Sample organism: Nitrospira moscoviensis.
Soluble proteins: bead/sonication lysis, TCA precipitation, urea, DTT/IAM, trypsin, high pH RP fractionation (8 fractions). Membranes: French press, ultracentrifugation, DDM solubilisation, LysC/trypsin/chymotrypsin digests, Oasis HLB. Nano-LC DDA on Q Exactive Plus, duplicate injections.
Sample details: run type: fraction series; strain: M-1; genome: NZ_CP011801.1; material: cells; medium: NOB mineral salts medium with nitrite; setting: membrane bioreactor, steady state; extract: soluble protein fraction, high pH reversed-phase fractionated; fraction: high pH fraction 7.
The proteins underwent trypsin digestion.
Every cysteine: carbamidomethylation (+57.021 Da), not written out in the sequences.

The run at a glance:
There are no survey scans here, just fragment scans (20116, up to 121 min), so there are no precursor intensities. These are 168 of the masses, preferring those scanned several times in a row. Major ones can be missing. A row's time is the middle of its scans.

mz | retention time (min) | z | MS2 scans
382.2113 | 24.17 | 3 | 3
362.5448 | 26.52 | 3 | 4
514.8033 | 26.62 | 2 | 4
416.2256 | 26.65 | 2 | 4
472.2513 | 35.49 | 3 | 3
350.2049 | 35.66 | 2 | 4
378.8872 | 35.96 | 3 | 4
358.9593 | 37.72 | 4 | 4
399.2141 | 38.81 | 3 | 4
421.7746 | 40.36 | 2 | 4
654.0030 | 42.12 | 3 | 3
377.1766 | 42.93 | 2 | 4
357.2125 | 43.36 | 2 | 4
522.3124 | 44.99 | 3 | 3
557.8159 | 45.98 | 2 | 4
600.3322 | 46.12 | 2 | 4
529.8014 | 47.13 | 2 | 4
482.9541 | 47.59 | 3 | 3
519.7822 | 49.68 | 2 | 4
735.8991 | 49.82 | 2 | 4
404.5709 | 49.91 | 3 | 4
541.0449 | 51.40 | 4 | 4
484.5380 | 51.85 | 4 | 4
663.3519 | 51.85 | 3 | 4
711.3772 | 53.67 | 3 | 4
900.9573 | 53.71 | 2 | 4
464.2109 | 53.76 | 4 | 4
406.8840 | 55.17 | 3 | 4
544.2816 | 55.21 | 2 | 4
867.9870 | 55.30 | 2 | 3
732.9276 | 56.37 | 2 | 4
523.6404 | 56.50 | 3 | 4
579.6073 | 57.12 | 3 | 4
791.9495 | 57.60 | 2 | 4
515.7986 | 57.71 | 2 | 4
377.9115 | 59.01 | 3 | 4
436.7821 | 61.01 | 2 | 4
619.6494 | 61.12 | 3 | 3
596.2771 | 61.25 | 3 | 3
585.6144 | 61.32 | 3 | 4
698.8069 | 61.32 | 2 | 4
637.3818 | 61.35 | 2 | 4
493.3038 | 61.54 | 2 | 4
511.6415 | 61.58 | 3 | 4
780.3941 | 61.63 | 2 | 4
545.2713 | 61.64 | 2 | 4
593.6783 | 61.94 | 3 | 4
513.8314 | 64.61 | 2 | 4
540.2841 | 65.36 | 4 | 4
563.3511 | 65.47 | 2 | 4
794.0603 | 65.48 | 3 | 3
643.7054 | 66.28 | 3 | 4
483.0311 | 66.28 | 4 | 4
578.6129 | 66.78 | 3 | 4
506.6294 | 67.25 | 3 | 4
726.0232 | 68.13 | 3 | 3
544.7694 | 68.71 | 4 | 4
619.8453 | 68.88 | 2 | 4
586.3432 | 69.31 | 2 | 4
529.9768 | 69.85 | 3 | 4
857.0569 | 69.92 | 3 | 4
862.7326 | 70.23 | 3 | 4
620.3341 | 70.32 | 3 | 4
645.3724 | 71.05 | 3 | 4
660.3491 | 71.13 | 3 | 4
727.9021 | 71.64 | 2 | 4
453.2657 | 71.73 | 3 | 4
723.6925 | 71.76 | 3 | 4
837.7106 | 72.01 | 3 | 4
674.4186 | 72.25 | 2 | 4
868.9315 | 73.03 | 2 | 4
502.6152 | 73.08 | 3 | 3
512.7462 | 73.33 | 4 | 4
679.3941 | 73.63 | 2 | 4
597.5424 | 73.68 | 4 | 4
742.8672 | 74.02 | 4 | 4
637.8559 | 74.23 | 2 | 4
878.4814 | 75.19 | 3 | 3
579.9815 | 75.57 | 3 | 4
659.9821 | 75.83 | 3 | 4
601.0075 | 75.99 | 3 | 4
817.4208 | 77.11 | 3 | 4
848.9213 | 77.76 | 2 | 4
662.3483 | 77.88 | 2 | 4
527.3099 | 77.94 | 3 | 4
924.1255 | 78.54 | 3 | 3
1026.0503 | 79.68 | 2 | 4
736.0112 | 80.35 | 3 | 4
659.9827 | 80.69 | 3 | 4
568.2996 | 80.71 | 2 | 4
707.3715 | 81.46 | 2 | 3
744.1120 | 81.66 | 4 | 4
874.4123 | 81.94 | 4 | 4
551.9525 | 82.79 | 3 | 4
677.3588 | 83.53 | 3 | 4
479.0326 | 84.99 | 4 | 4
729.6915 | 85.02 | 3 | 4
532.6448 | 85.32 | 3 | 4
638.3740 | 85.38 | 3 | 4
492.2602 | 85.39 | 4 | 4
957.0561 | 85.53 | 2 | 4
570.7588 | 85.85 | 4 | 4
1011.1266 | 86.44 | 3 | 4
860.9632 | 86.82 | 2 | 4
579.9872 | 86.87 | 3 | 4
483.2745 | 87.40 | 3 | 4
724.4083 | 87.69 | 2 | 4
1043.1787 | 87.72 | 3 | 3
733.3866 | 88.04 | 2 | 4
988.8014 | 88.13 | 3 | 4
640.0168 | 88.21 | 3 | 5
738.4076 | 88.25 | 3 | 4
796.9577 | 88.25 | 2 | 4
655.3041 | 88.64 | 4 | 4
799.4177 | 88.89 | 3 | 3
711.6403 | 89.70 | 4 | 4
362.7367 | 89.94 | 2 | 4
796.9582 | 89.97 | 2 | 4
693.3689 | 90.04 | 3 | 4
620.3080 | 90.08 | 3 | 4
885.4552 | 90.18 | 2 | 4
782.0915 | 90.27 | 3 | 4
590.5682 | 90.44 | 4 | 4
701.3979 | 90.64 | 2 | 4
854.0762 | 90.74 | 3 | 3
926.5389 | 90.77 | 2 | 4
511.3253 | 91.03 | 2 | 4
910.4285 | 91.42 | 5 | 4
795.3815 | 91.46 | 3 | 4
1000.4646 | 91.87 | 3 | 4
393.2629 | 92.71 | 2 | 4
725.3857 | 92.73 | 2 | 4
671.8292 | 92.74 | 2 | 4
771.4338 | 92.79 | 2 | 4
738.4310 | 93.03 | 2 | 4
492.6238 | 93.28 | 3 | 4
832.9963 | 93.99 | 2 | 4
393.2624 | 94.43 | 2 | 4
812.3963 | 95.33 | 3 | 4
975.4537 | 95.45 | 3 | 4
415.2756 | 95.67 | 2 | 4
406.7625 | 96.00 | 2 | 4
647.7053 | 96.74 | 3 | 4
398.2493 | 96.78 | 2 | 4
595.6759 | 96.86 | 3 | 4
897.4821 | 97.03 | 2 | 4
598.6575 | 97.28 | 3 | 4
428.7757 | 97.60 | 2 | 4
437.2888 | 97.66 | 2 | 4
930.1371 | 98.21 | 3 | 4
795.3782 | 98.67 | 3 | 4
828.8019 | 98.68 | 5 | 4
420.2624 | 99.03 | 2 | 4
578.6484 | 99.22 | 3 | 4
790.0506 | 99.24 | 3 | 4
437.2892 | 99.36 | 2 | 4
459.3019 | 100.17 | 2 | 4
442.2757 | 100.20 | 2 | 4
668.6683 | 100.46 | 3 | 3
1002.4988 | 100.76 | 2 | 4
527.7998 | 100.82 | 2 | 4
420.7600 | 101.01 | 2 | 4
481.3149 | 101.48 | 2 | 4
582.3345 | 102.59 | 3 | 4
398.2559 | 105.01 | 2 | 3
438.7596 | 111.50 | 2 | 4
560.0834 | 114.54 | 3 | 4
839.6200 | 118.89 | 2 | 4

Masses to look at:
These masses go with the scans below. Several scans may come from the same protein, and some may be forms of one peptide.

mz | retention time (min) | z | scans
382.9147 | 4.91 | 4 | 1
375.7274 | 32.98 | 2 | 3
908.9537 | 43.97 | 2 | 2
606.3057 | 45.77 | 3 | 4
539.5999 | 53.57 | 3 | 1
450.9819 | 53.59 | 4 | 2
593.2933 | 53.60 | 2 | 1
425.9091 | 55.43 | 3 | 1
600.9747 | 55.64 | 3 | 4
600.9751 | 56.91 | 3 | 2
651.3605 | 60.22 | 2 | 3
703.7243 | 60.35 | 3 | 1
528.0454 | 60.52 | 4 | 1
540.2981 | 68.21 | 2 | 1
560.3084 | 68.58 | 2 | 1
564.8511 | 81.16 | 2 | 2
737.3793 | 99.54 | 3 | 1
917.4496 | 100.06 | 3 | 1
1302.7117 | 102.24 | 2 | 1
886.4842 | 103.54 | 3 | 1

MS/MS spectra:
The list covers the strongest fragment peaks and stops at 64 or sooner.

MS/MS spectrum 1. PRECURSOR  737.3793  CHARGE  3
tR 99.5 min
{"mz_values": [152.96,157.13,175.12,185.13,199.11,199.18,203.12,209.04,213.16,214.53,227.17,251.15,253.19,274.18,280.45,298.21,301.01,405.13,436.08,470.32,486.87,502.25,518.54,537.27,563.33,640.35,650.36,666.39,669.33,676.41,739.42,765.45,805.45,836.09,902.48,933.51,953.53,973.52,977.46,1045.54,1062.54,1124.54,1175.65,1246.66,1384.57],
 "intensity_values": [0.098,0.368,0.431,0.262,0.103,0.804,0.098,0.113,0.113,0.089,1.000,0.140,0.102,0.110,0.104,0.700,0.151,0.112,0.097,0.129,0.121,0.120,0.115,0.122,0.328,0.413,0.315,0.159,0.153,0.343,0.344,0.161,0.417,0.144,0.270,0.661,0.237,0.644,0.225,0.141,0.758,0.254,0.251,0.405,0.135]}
Rank 1: SALQHLPDDFIAYVSQHLR
Est. probability: 0.99
Protein: TnsA endonuclease (NITMOv2_0120, A0A0K2G6K3)
Peak labels:
175.12  y1+
640.35  y5+
739.42  y6+
902.48  y7+
973.52  y8+
537.27  b5+
650.36  b6+
977.46  b9+
1124.54  b10+
Probable co-eluting peptide: LLALEQELFAAVR/2 at m/z 736.92, with b2+ 227.17, y2+ 274.18, b3+ 298.21, y5+ 563.33, y6+ 676.41, y7+ 805.45, y8+ 933.51, y10+ 1175.65

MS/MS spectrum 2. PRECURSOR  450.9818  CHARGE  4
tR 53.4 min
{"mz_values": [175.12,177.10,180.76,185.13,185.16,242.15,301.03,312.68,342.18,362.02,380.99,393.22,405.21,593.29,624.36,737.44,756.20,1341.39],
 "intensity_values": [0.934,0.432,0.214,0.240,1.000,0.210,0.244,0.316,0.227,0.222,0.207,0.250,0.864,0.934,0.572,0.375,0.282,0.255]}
Rank 1: LAGFGGLGQRPNPMTER
Est. probability: 0.90
Protein: Uncharacterized protein (NITMOv2_1768, A0A0K2GB67)
Peak labels:
175.12  y1+
405.21  y3+
593.29  y10++
185.13  b2+
242.15  b3+
342.18  GQR internal

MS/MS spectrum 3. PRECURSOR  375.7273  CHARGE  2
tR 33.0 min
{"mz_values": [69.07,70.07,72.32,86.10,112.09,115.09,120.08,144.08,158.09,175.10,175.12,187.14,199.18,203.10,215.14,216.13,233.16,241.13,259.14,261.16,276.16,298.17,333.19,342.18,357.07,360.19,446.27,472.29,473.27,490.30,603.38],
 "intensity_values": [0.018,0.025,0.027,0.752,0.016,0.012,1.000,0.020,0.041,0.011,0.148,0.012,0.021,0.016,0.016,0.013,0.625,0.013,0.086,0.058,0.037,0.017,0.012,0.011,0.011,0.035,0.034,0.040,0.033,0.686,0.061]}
Rank 1: FTKLGGK
Est. probability: 0.50
Protein: ATP-dependent zinc metalloprotease FtsH (ftsH, A0A0K2GHB2), if the peptide is right
Peak labels:
261.16  y3+
603.38  y6+
490.30  b4+
360.19  b3-NH3+
472.29  b4-H2O+
473.27  b4-NH3+
86.10  immonium L/I
120.08  immonium F

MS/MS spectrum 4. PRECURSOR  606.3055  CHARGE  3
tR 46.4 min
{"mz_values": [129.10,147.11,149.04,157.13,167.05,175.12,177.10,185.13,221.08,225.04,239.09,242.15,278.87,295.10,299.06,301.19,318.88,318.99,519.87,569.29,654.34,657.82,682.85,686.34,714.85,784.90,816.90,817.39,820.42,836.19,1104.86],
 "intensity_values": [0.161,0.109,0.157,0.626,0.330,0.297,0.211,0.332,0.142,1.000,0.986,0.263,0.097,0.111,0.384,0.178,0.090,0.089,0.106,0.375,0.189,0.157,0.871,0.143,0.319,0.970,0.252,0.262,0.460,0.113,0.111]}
Against scan 2, the neutral mass is about 16.00 Da heavier. Recurring here: that scan's b2+, b3+ and y1+.
Rank 1: LAGFGGLGQRPNPM[Oxidation]TER
Est. probability: 0.90
Protein: Uncharacterized protein (NITMOv2_1768, A0A0K2GB67)
Peak labels:
175.12  y1+
657.82  y11++
686.34  y12++
714.85  y13++
816.90  y15++
185.13  b2+
242.15  b3+
654.34  y12-CH4SO++
682.85  y13-CH4SO++
784.90  y15-CH4SO++
157.13  a2+

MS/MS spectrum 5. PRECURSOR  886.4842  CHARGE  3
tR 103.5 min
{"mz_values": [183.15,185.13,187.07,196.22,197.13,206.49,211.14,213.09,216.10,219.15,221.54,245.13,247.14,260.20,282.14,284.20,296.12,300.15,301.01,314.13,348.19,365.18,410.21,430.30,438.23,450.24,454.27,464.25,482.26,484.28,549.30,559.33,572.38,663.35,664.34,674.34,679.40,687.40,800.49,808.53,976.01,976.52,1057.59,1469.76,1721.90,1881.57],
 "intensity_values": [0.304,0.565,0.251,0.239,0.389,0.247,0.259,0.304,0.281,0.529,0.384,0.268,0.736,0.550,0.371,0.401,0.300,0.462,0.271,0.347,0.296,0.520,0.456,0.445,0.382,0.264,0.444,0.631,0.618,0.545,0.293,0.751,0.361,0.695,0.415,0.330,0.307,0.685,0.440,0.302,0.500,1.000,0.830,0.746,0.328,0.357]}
Rank 1: VFYLALPPSTVPDTVEQLDAAGLLK
Est. probability: 0.90
Protein: Glucose-6-phosphate 1-dehydrogenase (zwf2, A0A0K2GC32)
Peak labels:
260.20  y2+
430.30  y4+
572.38  y6+
687.40  y7+
800.49  y8+
1057.59  y10+
976.01  y19++
247.14  b2+
410.21  b3+
219.15  a2+
282.14  PPS internal
284.20  GLL internal
296.12  PDT-H2O internal
300.15  LDA internal
314.13  PDT internal
348.19  YLA internal
482.26  PPSTV internal
976.52  y19++ 13C

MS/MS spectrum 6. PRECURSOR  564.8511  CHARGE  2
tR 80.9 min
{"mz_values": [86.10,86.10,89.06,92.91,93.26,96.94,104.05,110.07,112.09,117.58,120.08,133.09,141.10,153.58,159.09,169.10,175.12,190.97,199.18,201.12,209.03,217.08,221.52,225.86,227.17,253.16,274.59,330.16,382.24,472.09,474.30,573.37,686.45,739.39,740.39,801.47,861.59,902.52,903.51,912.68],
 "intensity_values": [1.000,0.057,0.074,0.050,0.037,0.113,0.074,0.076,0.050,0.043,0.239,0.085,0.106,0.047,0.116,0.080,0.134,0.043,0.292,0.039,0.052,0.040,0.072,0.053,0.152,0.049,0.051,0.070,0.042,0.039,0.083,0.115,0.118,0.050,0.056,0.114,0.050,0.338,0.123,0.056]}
Rank 1: ILTDLVSLVR
Est. probability: 0.99
Protein: Type III restriction protein res subunit (NITMOv2_1883, A0A0K2GBH7)
Peak labels:
175.12  y1+
474.30  y4+
573.37  y5+
686.45  y6+
801.47  y7+
902.52  y8+
227.17  b2+
199.18  a2+
201.12  SL internal
217.08  TD internal
330.16  LTD internal
86.10  immonium L/I
112.09  immonium R-NH3

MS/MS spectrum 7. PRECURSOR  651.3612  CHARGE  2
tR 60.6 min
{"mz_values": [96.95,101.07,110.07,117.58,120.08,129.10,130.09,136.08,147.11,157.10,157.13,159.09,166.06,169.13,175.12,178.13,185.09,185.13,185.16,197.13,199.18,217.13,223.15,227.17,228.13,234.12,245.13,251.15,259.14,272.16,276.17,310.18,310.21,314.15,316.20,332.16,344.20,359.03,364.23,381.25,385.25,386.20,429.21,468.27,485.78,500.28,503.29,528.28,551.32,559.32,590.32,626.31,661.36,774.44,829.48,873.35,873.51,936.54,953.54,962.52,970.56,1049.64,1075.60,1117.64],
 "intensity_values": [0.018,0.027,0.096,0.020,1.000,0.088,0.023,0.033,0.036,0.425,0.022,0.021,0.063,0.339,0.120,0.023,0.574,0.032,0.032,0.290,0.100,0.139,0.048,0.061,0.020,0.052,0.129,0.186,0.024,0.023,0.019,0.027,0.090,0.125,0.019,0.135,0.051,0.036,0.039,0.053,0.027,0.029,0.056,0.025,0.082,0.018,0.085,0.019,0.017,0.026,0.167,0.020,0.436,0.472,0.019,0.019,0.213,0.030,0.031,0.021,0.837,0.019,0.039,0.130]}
Rank 1: SPFPVIASGGITR
Est. probability: 0.99
Protein: 1-(5-phosphoribosyl)-5-[(5-phosphoribosylamino)methylideneamino] imidazole-4-carboxamide isomerase (hisA, A0A0K2G9K1)
Peak labels:
175.12  y1+
276.17  y2+
503.29  y5+
590.32  y6+
661.36  y7+
774.44  y8+
873.51  y9+
970.56  y10+
485.78  y10++
1117.64  y11+
559.32  y11++
185.09  b2+
332.16  b3+
429.21  b4+
528.28  b5+
259.14  y2-NH3+
953.54  y10-NH3+
314.15  b3-H2O+
157.10  a2+
157.13  IA-CO internal
169.13  PV-CO internal
185.13  IA internal
197.13  PV internal
217.13  PF-CO internal
228.13  GGI internal
245.13  PF internal
310.21  PVI internal
344.20  FPV internal
381.25  PVIA internal
120.08  immonium F

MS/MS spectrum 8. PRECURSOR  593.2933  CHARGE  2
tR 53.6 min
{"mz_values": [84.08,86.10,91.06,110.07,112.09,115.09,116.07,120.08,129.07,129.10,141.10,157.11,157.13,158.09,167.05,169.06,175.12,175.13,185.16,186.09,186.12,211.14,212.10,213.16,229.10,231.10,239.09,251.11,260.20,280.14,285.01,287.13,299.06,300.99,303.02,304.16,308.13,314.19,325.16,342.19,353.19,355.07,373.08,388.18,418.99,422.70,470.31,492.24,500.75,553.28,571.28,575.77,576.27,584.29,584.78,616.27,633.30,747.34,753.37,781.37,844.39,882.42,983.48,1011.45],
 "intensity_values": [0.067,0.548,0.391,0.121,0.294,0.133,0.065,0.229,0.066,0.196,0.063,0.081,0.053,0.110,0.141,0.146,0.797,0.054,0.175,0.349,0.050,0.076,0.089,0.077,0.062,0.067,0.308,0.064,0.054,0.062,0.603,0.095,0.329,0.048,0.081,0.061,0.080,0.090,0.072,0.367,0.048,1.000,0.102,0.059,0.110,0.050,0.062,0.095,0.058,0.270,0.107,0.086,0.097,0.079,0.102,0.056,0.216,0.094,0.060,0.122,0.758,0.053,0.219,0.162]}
Rank 1: GQRPNPMTER
Est. probability: 0.99
Protein: Uncharacterized protein (NITMOv2_1768, A0A0K2GB67)
Peak labels:
175.12  y1+
304.16  y2+
633.30  y5+
747.34  y6+
844.39  y7+
422.70  y7++
500.75  y8++
186.09  b2+
342.19  b3+
553.28  b5+
781.37  b7+
882.42  b8+
1011.45  b9+
157.11  y1-H2O+
287.13  y2-NH3+
388.18  y3-NH3+
616.27  y5-NH3+
492.24  y8-NH3++
169.06  b2-NH3+
325.16  b3-NH3+
158.09  a2+
314.19  a3+
753.37  a7+
584.29  parent-H2O++
584.78  parent-NH3++
212.10  PN internal
229.10  PM internal
231.10  TE internal
112.09  immonium R-NH3

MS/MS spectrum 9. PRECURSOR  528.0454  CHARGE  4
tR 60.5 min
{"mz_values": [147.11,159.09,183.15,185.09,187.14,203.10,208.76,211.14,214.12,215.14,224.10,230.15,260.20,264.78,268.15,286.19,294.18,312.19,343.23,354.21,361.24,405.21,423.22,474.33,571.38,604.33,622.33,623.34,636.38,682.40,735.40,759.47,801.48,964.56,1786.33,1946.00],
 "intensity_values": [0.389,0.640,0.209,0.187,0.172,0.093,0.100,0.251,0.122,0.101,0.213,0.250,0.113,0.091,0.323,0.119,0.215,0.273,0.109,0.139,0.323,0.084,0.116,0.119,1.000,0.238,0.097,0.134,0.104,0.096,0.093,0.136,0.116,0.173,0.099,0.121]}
Rank 1: TKLGVHQSLWGTTEPLTLK
Est. probability: 0.99
Protein: Lipoprotein (NITMOv2_1176, A0A0K2GAH5)
Peak labels:
147.11  y1+
260.20  y2+
361.24  y3+
474.33  y4+
571.38  y5+
286.19  y5++
801.48  y7+
230.15  b2+
343.23  b3+
636.38  b6+
964.56  b9+
604.33  b11++
682.40  y6-H2O+
183.15  PL-CO internal
187.14  LT-CO internal
211.14  PL internal
215.14  LT internal
294.18  PLT-H2O internal
312.19  PLT internal
159.09  immonium W

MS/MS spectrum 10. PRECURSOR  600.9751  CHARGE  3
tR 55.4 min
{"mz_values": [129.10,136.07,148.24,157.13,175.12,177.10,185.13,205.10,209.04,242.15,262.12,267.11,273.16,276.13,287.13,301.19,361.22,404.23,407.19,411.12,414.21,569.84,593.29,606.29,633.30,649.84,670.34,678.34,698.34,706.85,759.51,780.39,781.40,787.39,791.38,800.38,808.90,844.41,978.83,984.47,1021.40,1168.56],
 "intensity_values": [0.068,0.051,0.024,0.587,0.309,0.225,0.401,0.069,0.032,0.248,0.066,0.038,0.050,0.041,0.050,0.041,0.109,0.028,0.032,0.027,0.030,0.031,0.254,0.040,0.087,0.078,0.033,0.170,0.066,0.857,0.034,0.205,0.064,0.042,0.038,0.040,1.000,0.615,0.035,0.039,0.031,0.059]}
The same neutral mass as scan 2, at another charge, but 2 min later. Shared peaks include that scan's b2+, b3+, y1+ and y10++.
Rank 1: LAGFGGLGQRPNPMTER
Est. probability: 0.99
Protein: Uncharacterized protein (NITMOv2_1768, A0A0K2GB67)
Peak labels:
175.12  y1+
633.30  y5+
593.29  y10++
649.84  y11++
678.34  y12++
706.85  y13++
780.39  y14++
808.90  y15++
185.13  b2+
242.15  b3+
287.13  y2-NH3+
1168.56  y10-NH3+
698.34  y13-NH3++
800.38  y15-NH3++
157.13  a2+
177.10  GF-CO internal
205.10  GF internal
262.12  GFG internal
276.13  AGF internal

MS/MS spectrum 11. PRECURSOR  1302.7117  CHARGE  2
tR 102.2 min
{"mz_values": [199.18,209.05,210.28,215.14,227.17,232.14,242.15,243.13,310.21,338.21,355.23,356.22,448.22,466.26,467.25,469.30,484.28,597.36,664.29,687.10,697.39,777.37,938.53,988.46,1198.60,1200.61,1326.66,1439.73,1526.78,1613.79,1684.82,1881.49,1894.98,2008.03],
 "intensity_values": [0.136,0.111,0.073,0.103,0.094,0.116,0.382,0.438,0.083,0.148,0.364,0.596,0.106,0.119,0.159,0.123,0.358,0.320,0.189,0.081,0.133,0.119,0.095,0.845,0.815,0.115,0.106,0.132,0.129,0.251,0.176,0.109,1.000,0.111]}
Rank 1: IEILQLPLASSLQPIPNLSESEGR
Est. probability: 0.99
Protein: Putative Outer membrane lipoprotein Slp (NITMOv2_0556, A0A0K2G8S3)
Peak labels:
232.14  y2+
448.22  y4+
664.29  y6+
777.37  y7+
988.46  y9+
1198.60  y11+
1326.66  y12+
1439.73  y13+
1526.78  y14+
1613.79  y15+
1684.82  y16+
1894.98  y18+
2008.03  y19+
243.13  b2+
356.22  b3+
469.30  b4+
597.36  b5+
338.21  b3-H2O+
215.14  a2+
199.18  IL-CO internal
227.17  IL internal
242.15  LQ internal
355.23  ILQ internal
484.28  EILQ internal

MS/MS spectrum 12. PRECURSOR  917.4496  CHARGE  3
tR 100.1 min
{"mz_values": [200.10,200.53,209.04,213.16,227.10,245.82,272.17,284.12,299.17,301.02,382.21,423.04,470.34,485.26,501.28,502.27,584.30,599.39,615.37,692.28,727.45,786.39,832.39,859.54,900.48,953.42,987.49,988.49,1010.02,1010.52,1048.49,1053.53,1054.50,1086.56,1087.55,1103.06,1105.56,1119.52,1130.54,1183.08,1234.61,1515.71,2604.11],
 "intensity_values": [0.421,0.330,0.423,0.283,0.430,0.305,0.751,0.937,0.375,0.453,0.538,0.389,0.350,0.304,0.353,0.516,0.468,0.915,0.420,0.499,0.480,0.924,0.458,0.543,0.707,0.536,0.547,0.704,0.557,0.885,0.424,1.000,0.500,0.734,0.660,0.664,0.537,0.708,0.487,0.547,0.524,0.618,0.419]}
Rank 1: AGAWCVSPFIGRLDDVSSNGMELIR
Est. probability: 0.90
Protein: Probable transaldolase (tal, A0A0K2G788)
Peak labels:
1105.56  y10+
1010.02  y18++
1053.53  y19++
1103.06  y20++
1183.08  y21++
200.10  b3+
988.49  y9-H2O+
1087.55  y10-H2O+
1010.52  y18++ 13C

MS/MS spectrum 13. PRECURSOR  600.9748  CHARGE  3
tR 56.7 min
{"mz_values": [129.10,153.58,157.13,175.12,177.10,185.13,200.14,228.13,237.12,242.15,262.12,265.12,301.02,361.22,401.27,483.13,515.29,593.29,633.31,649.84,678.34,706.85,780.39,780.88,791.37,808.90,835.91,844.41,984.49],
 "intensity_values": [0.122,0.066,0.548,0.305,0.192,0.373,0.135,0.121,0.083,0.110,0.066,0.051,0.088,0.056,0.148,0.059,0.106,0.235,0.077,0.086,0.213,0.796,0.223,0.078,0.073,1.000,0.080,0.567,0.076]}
Same precursor as scan 10. Shared peaks include that scan's y1+, y5+, y10++, y11++, y12++, y13++, y14++ and y15++.
Rank 1: LAGFGGLGQRPNPMTER
Est. probability: 0.99
Protein: Uncharacterized protein (NITMOv2_1768, A0A0K2GB67)
Peak labels:
175.12  y1+
633.31  y5+
593.29  y10++
649.84  y11++
678.34  y12++
706.85  y13++
780.39  y14++
808.90  y15++
185.13  b2+
242.15  b3+
835.91  y16-NH3++
157.13  a2+
228.13  GGL internal
262.12  GFG internal

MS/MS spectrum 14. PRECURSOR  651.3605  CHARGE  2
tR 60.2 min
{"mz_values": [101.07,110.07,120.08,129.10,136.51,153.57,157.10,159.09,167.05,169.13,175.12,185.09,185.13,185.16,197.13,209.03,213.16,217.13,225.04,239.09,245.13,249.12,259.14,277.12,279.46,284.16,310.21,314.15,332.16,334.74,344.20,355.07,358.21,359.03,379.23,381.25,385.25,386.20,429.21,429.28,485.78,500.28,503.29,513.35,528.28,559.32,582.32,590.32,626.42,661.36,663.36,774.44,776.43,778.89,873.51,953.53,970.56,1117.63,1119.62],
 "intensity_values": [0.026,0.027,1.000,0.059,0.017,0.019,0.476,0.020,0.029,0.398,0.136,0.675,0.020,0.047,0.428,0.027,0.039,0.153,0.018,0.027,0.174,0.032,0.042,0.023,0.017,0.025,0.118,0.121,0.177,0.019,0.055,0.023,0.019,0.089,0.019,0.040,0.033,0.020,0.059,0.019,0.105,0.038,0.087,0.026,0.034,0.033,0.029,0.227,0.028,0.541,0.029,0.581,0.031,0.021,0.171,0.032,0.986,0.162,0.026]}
Same precursor as scan 7 and at about the same time. The peaks in common include scan 7's y6+, y7+, y8+, y9+, y10+, y10++, y11+ and y11++.
Rank 1: SPFPVIASGGITR
Est. probability: 0.99
Protein: 1-(5-phosphoribosyl)-5-[(5-phosphoribosylamino)methylideneamino] imidazole-4-carboxamide isomerase (hisA, A0A0K2G9K1)
Peak labels:
175.12  y1+
503.29  y5+
590.32  y6+
661.36  y7+
774.44  y8+
873.51  y9+
970.56  y10+
485.78  y10++
1117.63  y11+
559.32  y11++
185.09  b2+
332.16  b3+
429.21  b4+
528.28  b5+
259.14  y2-NH3+
953.53  y10-NH3+
314.15  b3-H2O+
157.10  a2+
500.28  a5+
169.13  PV-CO internal
185.13  IA internal
185.16  VI-CO internal
197.13  PV internal
213.16  VI internal
217.13  PF-CO internal
245.13  PF internal
310.21  PVI internal
344.20  FPV internal
381.25  PVIA internal
120.08  immonium F

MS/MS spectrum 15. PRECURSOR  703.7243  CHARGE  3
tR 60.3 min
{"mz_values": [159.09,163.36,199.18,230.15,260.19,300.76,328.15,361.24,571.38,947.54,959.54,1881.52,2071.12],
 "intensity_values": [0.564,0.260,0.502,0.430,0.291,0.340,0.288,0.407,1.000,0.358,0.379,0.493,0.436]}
Same neutral mass as scan 9, in a different charge state and at about the same time. Recurring here: that scan's b2+, y2+, y3+ and y5+.
Rank 1: TKLGVHQSLWGTTEPLTLK
Est. probability: 0.90
Protein: Lipoprotein (NITMOv2_1176, A0A0K2GAH5)
Peak labels:
260.19  y2+
361.24  y3+
571.38  y5+
959.54  y9+
230.15  b2+
947.54  b9-NH3+
159.09  immonium W

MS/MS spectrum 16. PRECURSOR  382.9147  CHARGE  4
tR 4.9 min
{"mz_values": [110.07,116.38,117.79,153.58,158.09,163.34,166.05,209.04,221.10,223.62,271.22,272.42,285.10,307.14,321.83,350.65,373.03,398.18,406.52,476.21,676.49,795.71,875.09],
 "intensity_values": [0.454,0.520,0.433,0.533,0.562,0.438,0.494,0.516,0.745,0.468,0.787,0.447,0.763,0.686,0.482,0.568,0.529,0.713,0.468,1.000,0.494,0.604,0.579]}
Rank 1: M[Oxidation]HLETGGSSHDEGR
Est. probability: 0.90
Protein: Uncharacterized protein (NITMOv2_1768, A0A0K2GB67)
Peak labels:
476.21  y4+
307.14  y5++
350.65  y6++
285.10  b2+
398.18  b3+
158.09  y1-NH3+
221.10  b2-CH4SO+
110.07  immonium H

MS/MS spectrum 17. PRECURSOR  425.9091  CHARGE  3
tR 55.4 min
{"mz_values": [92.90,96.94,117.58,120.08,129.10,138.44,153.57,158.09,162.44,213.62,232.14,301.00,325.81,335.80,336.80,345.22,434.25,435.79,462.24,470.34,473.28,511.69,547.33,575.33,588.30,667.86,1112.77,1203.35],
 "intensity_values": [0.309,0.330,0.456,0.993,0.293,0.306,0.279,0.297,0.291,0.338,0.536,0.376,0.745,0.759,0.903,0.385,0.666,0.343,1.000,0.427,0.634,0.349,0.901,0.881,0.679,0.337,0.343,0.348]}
Rank 1: RASFLLDQLGR
Est. probability: 0.99
Protein: Peptidase U62 (pmbA, A0A0K2GA68)
Peak labels:
232.14  y2+
345.22  y3+
473.28  y4+
588.30  y5+
158.09  b3++
462.24  b4+
575.33  b5+
434.25  a4+
547.33  a5+
120.08  immonium F

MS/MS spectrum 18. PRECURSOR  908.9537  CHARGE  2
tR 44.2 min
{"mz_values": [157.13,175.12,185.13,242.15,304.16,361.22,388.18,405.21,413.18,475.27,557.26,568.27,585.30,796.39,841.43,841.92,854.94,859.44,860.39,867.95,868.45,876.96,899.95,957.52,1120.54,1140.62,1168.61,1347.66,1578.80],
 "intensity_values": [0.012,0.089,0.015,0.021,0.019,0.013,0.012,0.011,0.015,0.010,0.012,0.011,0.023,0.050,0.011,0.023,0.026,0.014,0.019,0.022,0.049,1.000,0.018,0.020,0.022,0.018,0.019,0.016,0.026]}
The same neutral mass as scan 4, at another charge, but 2 min earlier. The peaks in common include that scan's b2+, b3+ and y1+.
Rank 1: LAGFGGLGQRPNPM[Oxidation]TER
Est. probability: 0.90
Protein: Uncharacterized protein (NITMOv2_1768, A0A0K2GB67)
Peak labels:
175.12  y1+
304.16  y2+
405.21  y3+
860.39  y7+
185.13  b2+
242.15  b3+
957.52  b10+
1168.61  b12+
388.18  y3-NH3+
585.30  y5-CH4SO+
796.39  y7-CH4SO+
1578.80  b16-CH4SO+
157.13  a2+
1140.62  a12+
876.96  parent-CH4SO++
899.95  parent-H2O++

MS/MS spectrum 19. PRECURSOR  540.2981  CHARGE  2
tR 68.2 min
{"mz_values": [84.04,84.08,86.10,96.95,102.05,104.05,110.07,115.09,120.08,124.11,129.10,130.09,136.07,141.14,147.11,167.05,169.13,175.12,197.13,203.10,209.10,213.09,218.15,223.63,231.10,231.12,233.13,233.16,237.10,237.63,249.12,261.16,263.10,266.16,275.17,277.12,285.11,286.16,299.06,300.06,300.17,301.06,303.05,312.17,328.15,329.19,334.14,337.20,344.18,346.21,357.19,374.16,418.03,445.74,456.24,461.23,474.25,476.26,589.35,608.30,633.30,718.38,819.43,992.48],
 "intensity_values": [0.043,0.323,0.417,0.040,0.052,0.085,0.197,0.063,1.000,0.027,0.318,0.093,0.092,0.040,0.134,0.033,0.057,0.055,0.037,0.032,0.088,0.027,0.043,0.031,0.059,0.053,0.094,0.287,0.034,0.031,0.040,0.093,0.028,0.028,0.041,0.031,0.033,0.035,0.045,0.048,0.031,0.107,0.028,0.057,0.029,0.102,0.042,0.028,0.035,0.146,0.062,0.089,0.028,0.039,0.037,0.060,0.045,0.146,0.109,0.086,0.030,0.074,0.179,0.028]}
Rank 1: LFTEIFPGR
Est. probability: 0.98
Protein: Type III restriction protein res subunit (NITMOv2_1883, A0A0K2GBH7)
Peak labels:
175.12  y1+
329.19  y3+
476.26  y4+
589.35  y5+
718.38  y6+
819.43  y7+
261.16  b2+
312.17  y3-NH3+
233.16  a2+
203.10  TE-CO internal
213.09  TE-H2O internal
231.10  TE internal
249.12  FT internal
84.04  immonium E-H2O
86.10  immonium L/I
102.05  immonium E
120.08  immonium F

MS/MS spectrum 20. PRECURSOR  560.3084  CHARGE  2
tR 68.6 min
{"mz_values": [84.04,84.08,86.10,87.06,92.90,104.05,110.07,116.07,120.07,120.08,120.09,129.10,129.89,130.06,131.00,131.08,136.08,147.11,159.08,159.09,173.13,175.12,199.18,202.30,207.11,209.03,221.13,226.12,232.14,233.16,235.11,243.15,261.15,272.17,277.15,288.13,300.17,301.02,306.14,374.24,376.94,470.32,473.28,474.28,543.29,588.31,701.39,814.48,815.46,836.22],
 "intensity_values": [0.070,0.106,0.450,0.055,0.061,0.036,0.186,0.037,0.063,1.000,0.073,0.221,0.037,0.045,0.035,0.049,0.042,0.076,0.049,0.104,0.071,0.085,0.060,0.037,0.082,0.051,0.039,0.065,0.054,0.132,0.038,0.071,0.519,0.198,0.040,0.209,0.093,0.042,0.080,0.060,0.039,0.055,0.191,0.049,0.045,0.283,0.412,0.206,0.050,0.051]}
Compared with scan 17, the neutral mass is about 156.10 Da lighter. Shared peaks include that scan's y2+, y4+ and y5+. Moved by the same mass: that scan's b4+ to 306.14 (b3+ here).
Rank 1: ASFLLDQLGR
Est. probability: 0.99
Protein: Peptidase U62 (pmbA, A0A0K2GA68)
Peak labels:
175.12  y1+
232.14  y2+
473.28  y4+
588.31  y5+
701.39  y6+
814.48  y7+
159.08  b2+
306.14  b3+
288.13  b3-H2O+
131.08  a2+
207.11  SF-CO internal
235.11  SF internal
84.04  immonium Q-NH3
86.10  immonium L/I
120.08  immonium F

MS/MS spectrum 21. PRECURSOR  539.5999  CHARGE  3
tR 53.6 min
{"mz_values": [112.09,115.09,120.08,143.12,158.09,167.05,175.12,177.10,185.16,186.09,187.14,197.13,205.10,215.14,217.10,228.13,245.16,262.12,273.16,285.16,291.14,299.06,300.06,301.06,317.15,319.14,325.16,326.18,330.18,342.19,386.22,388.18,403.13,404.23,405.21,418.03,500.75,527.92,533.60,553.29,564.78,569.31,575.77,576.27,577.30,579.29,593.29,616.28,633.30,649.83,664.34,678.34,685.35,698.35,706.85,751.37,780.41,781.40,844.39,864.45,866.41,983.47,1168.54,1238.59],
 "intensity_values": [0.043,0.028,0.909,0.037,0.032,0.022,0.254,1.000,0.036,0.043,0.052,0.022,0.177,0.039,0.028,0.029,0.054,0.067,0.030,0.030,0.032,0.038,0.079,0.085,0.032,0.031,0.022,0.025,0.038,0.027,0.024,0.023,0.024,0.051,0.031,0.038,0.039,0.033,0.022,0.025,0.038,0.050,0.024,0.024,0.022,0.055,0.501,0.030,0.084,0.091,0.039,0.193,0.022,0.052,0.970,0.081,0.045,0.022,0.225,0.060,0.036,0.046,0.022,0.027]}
Compared with scan 2, this peptide measures about 184.12 Da lighter. Shared peaks include scan 2's y1+, y3+ and y10++.
Rank 1: GFGGLGQRPNPMTER
Est. probability: 0.99
Protein: Uncharacterized protein (NITMOv2_1768, A0A0K2GB67)
Peak labels:
175.12  y1+
405.21  y3+
633.30  y5+
317.15  y5++
844.39  y7+
500.75  y8++
564.78  y9++
593.29  y10++
649.83  y11++
678.34  y12++
706.85  y13++
205.10  b2+
262.12  b3+
319.14  b4+
158.09  y1-NH3+
388.18  y3-NH3+
616.28  y5-NH3+
983.47  y8-NH3+
1168.54  y10-NH3+
698.35  y13-NH3++
177.10  a2+
291.14  a4+
533.60  parent-H2O+++
186.09  GQ internal
228.13  GGL internal
285.16  GGLG internal
342.19  GQR internal
112.09  immonium R-NH3
120.08  immonium F

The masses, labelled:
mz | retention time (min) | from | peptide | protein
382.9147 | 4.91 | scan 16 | M[Oxidation]HLETGGSSHDEGR | Uncharacterized protein (A0A0K2GB67)
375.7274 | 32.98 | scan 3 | FTKLGGK (uncertain) | ftsH, if the peptide is right
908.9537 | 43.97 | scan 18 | LAGFGGLGQRPNPM[Oxidation]TER | Uncharacterized protein (A0A0K2GB67)
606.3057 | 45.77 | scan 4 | LAGFGGLGQRPNPM[Oxidation]TER | Uncharacterized protein (A0A0K2GB67)
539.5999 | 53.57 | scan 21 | GFGGLGQRPNPMTER | Uncharacterized protein (A0A0K2GB67)
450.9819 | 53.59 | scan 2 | LAGFGGLGQRPNPMTER | Uncharacterized protein (A0A0K2GB67)
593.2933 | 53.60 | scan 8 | GQRPNPMTER | Uncharacterized protein (A0A0K2GB67)
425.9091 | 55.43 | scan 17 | RASFLLDQLGR | pmbA
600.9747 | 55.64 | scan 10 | LAGFGGLGQRPNPMTER | Uncharacterized protein (A0A0K2GB67)
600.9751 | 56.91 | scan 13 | LAGFGGLGQRPNPMTER | Uncharacterized protein (A0A0K2GB67)
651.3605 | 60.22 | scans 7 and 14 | SPFPVIASGGITR | hisA
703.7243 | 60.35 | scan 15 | TKLGVHQSLWGTTEPLTLK | Lipoprotein (A0A0K2GAH5)
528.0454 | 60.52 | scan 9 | TKLGVHQSLWGTTEPLTLK | Lipoprotein (A0A0K2GAH5)
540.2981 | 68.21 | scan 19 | LFTEIFPGR | Type III restriction protein res subunit (A0A0K2GBH7)
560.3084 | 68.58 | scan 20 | ASFLLDQLGR | pmbA
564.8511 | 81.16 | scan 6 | ILTDLVSLVR | Type III restriction protein res subunit (A0A0K2GBH7)
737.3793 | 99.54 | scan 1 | SALQHLPDDFIAYVSQHLR | TnsA endonuclease (A0A0K2G6K3)
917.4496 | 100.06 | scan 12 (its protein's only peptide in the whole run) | AGAWCVSPFIGRLDDVSSNGMELIR | tal (rests on one peptide)
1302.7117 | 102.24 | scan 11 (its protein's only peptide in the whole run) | IEILQLPLASSLQPIPNLSESEGR | Putative Outer membrane lipoprotein Slp (A0A0K2G8S3) (rests on one peptide)
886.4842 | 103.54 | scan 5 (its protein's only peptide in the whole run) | VFYLALPPSTVPDTVEQLDAAGLLK | zwf2 (rests on one peptide)

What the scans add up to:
- Scans 2, 4, 8, 10, 13, 16, 18 and 21: 4 peptides of Uncharacterized protein (NITMOv2_1768, A0A0K2GB67). These scans cover residues 83-96 and 160-176 of its 248 residues.
- Scans 6 and 19: 2 peptides of Type III restriction protein res subunit (NITMOv2_1883, A0A0K2GBH7). These scans cover residues 465-473 and 829-838 of its 944 residues.
- Scans 17 and 20: 2 peptides of Peptidase U62 (pmbA, A0A0K2GA68). These scans cover residues 274-284 of its 461 residues.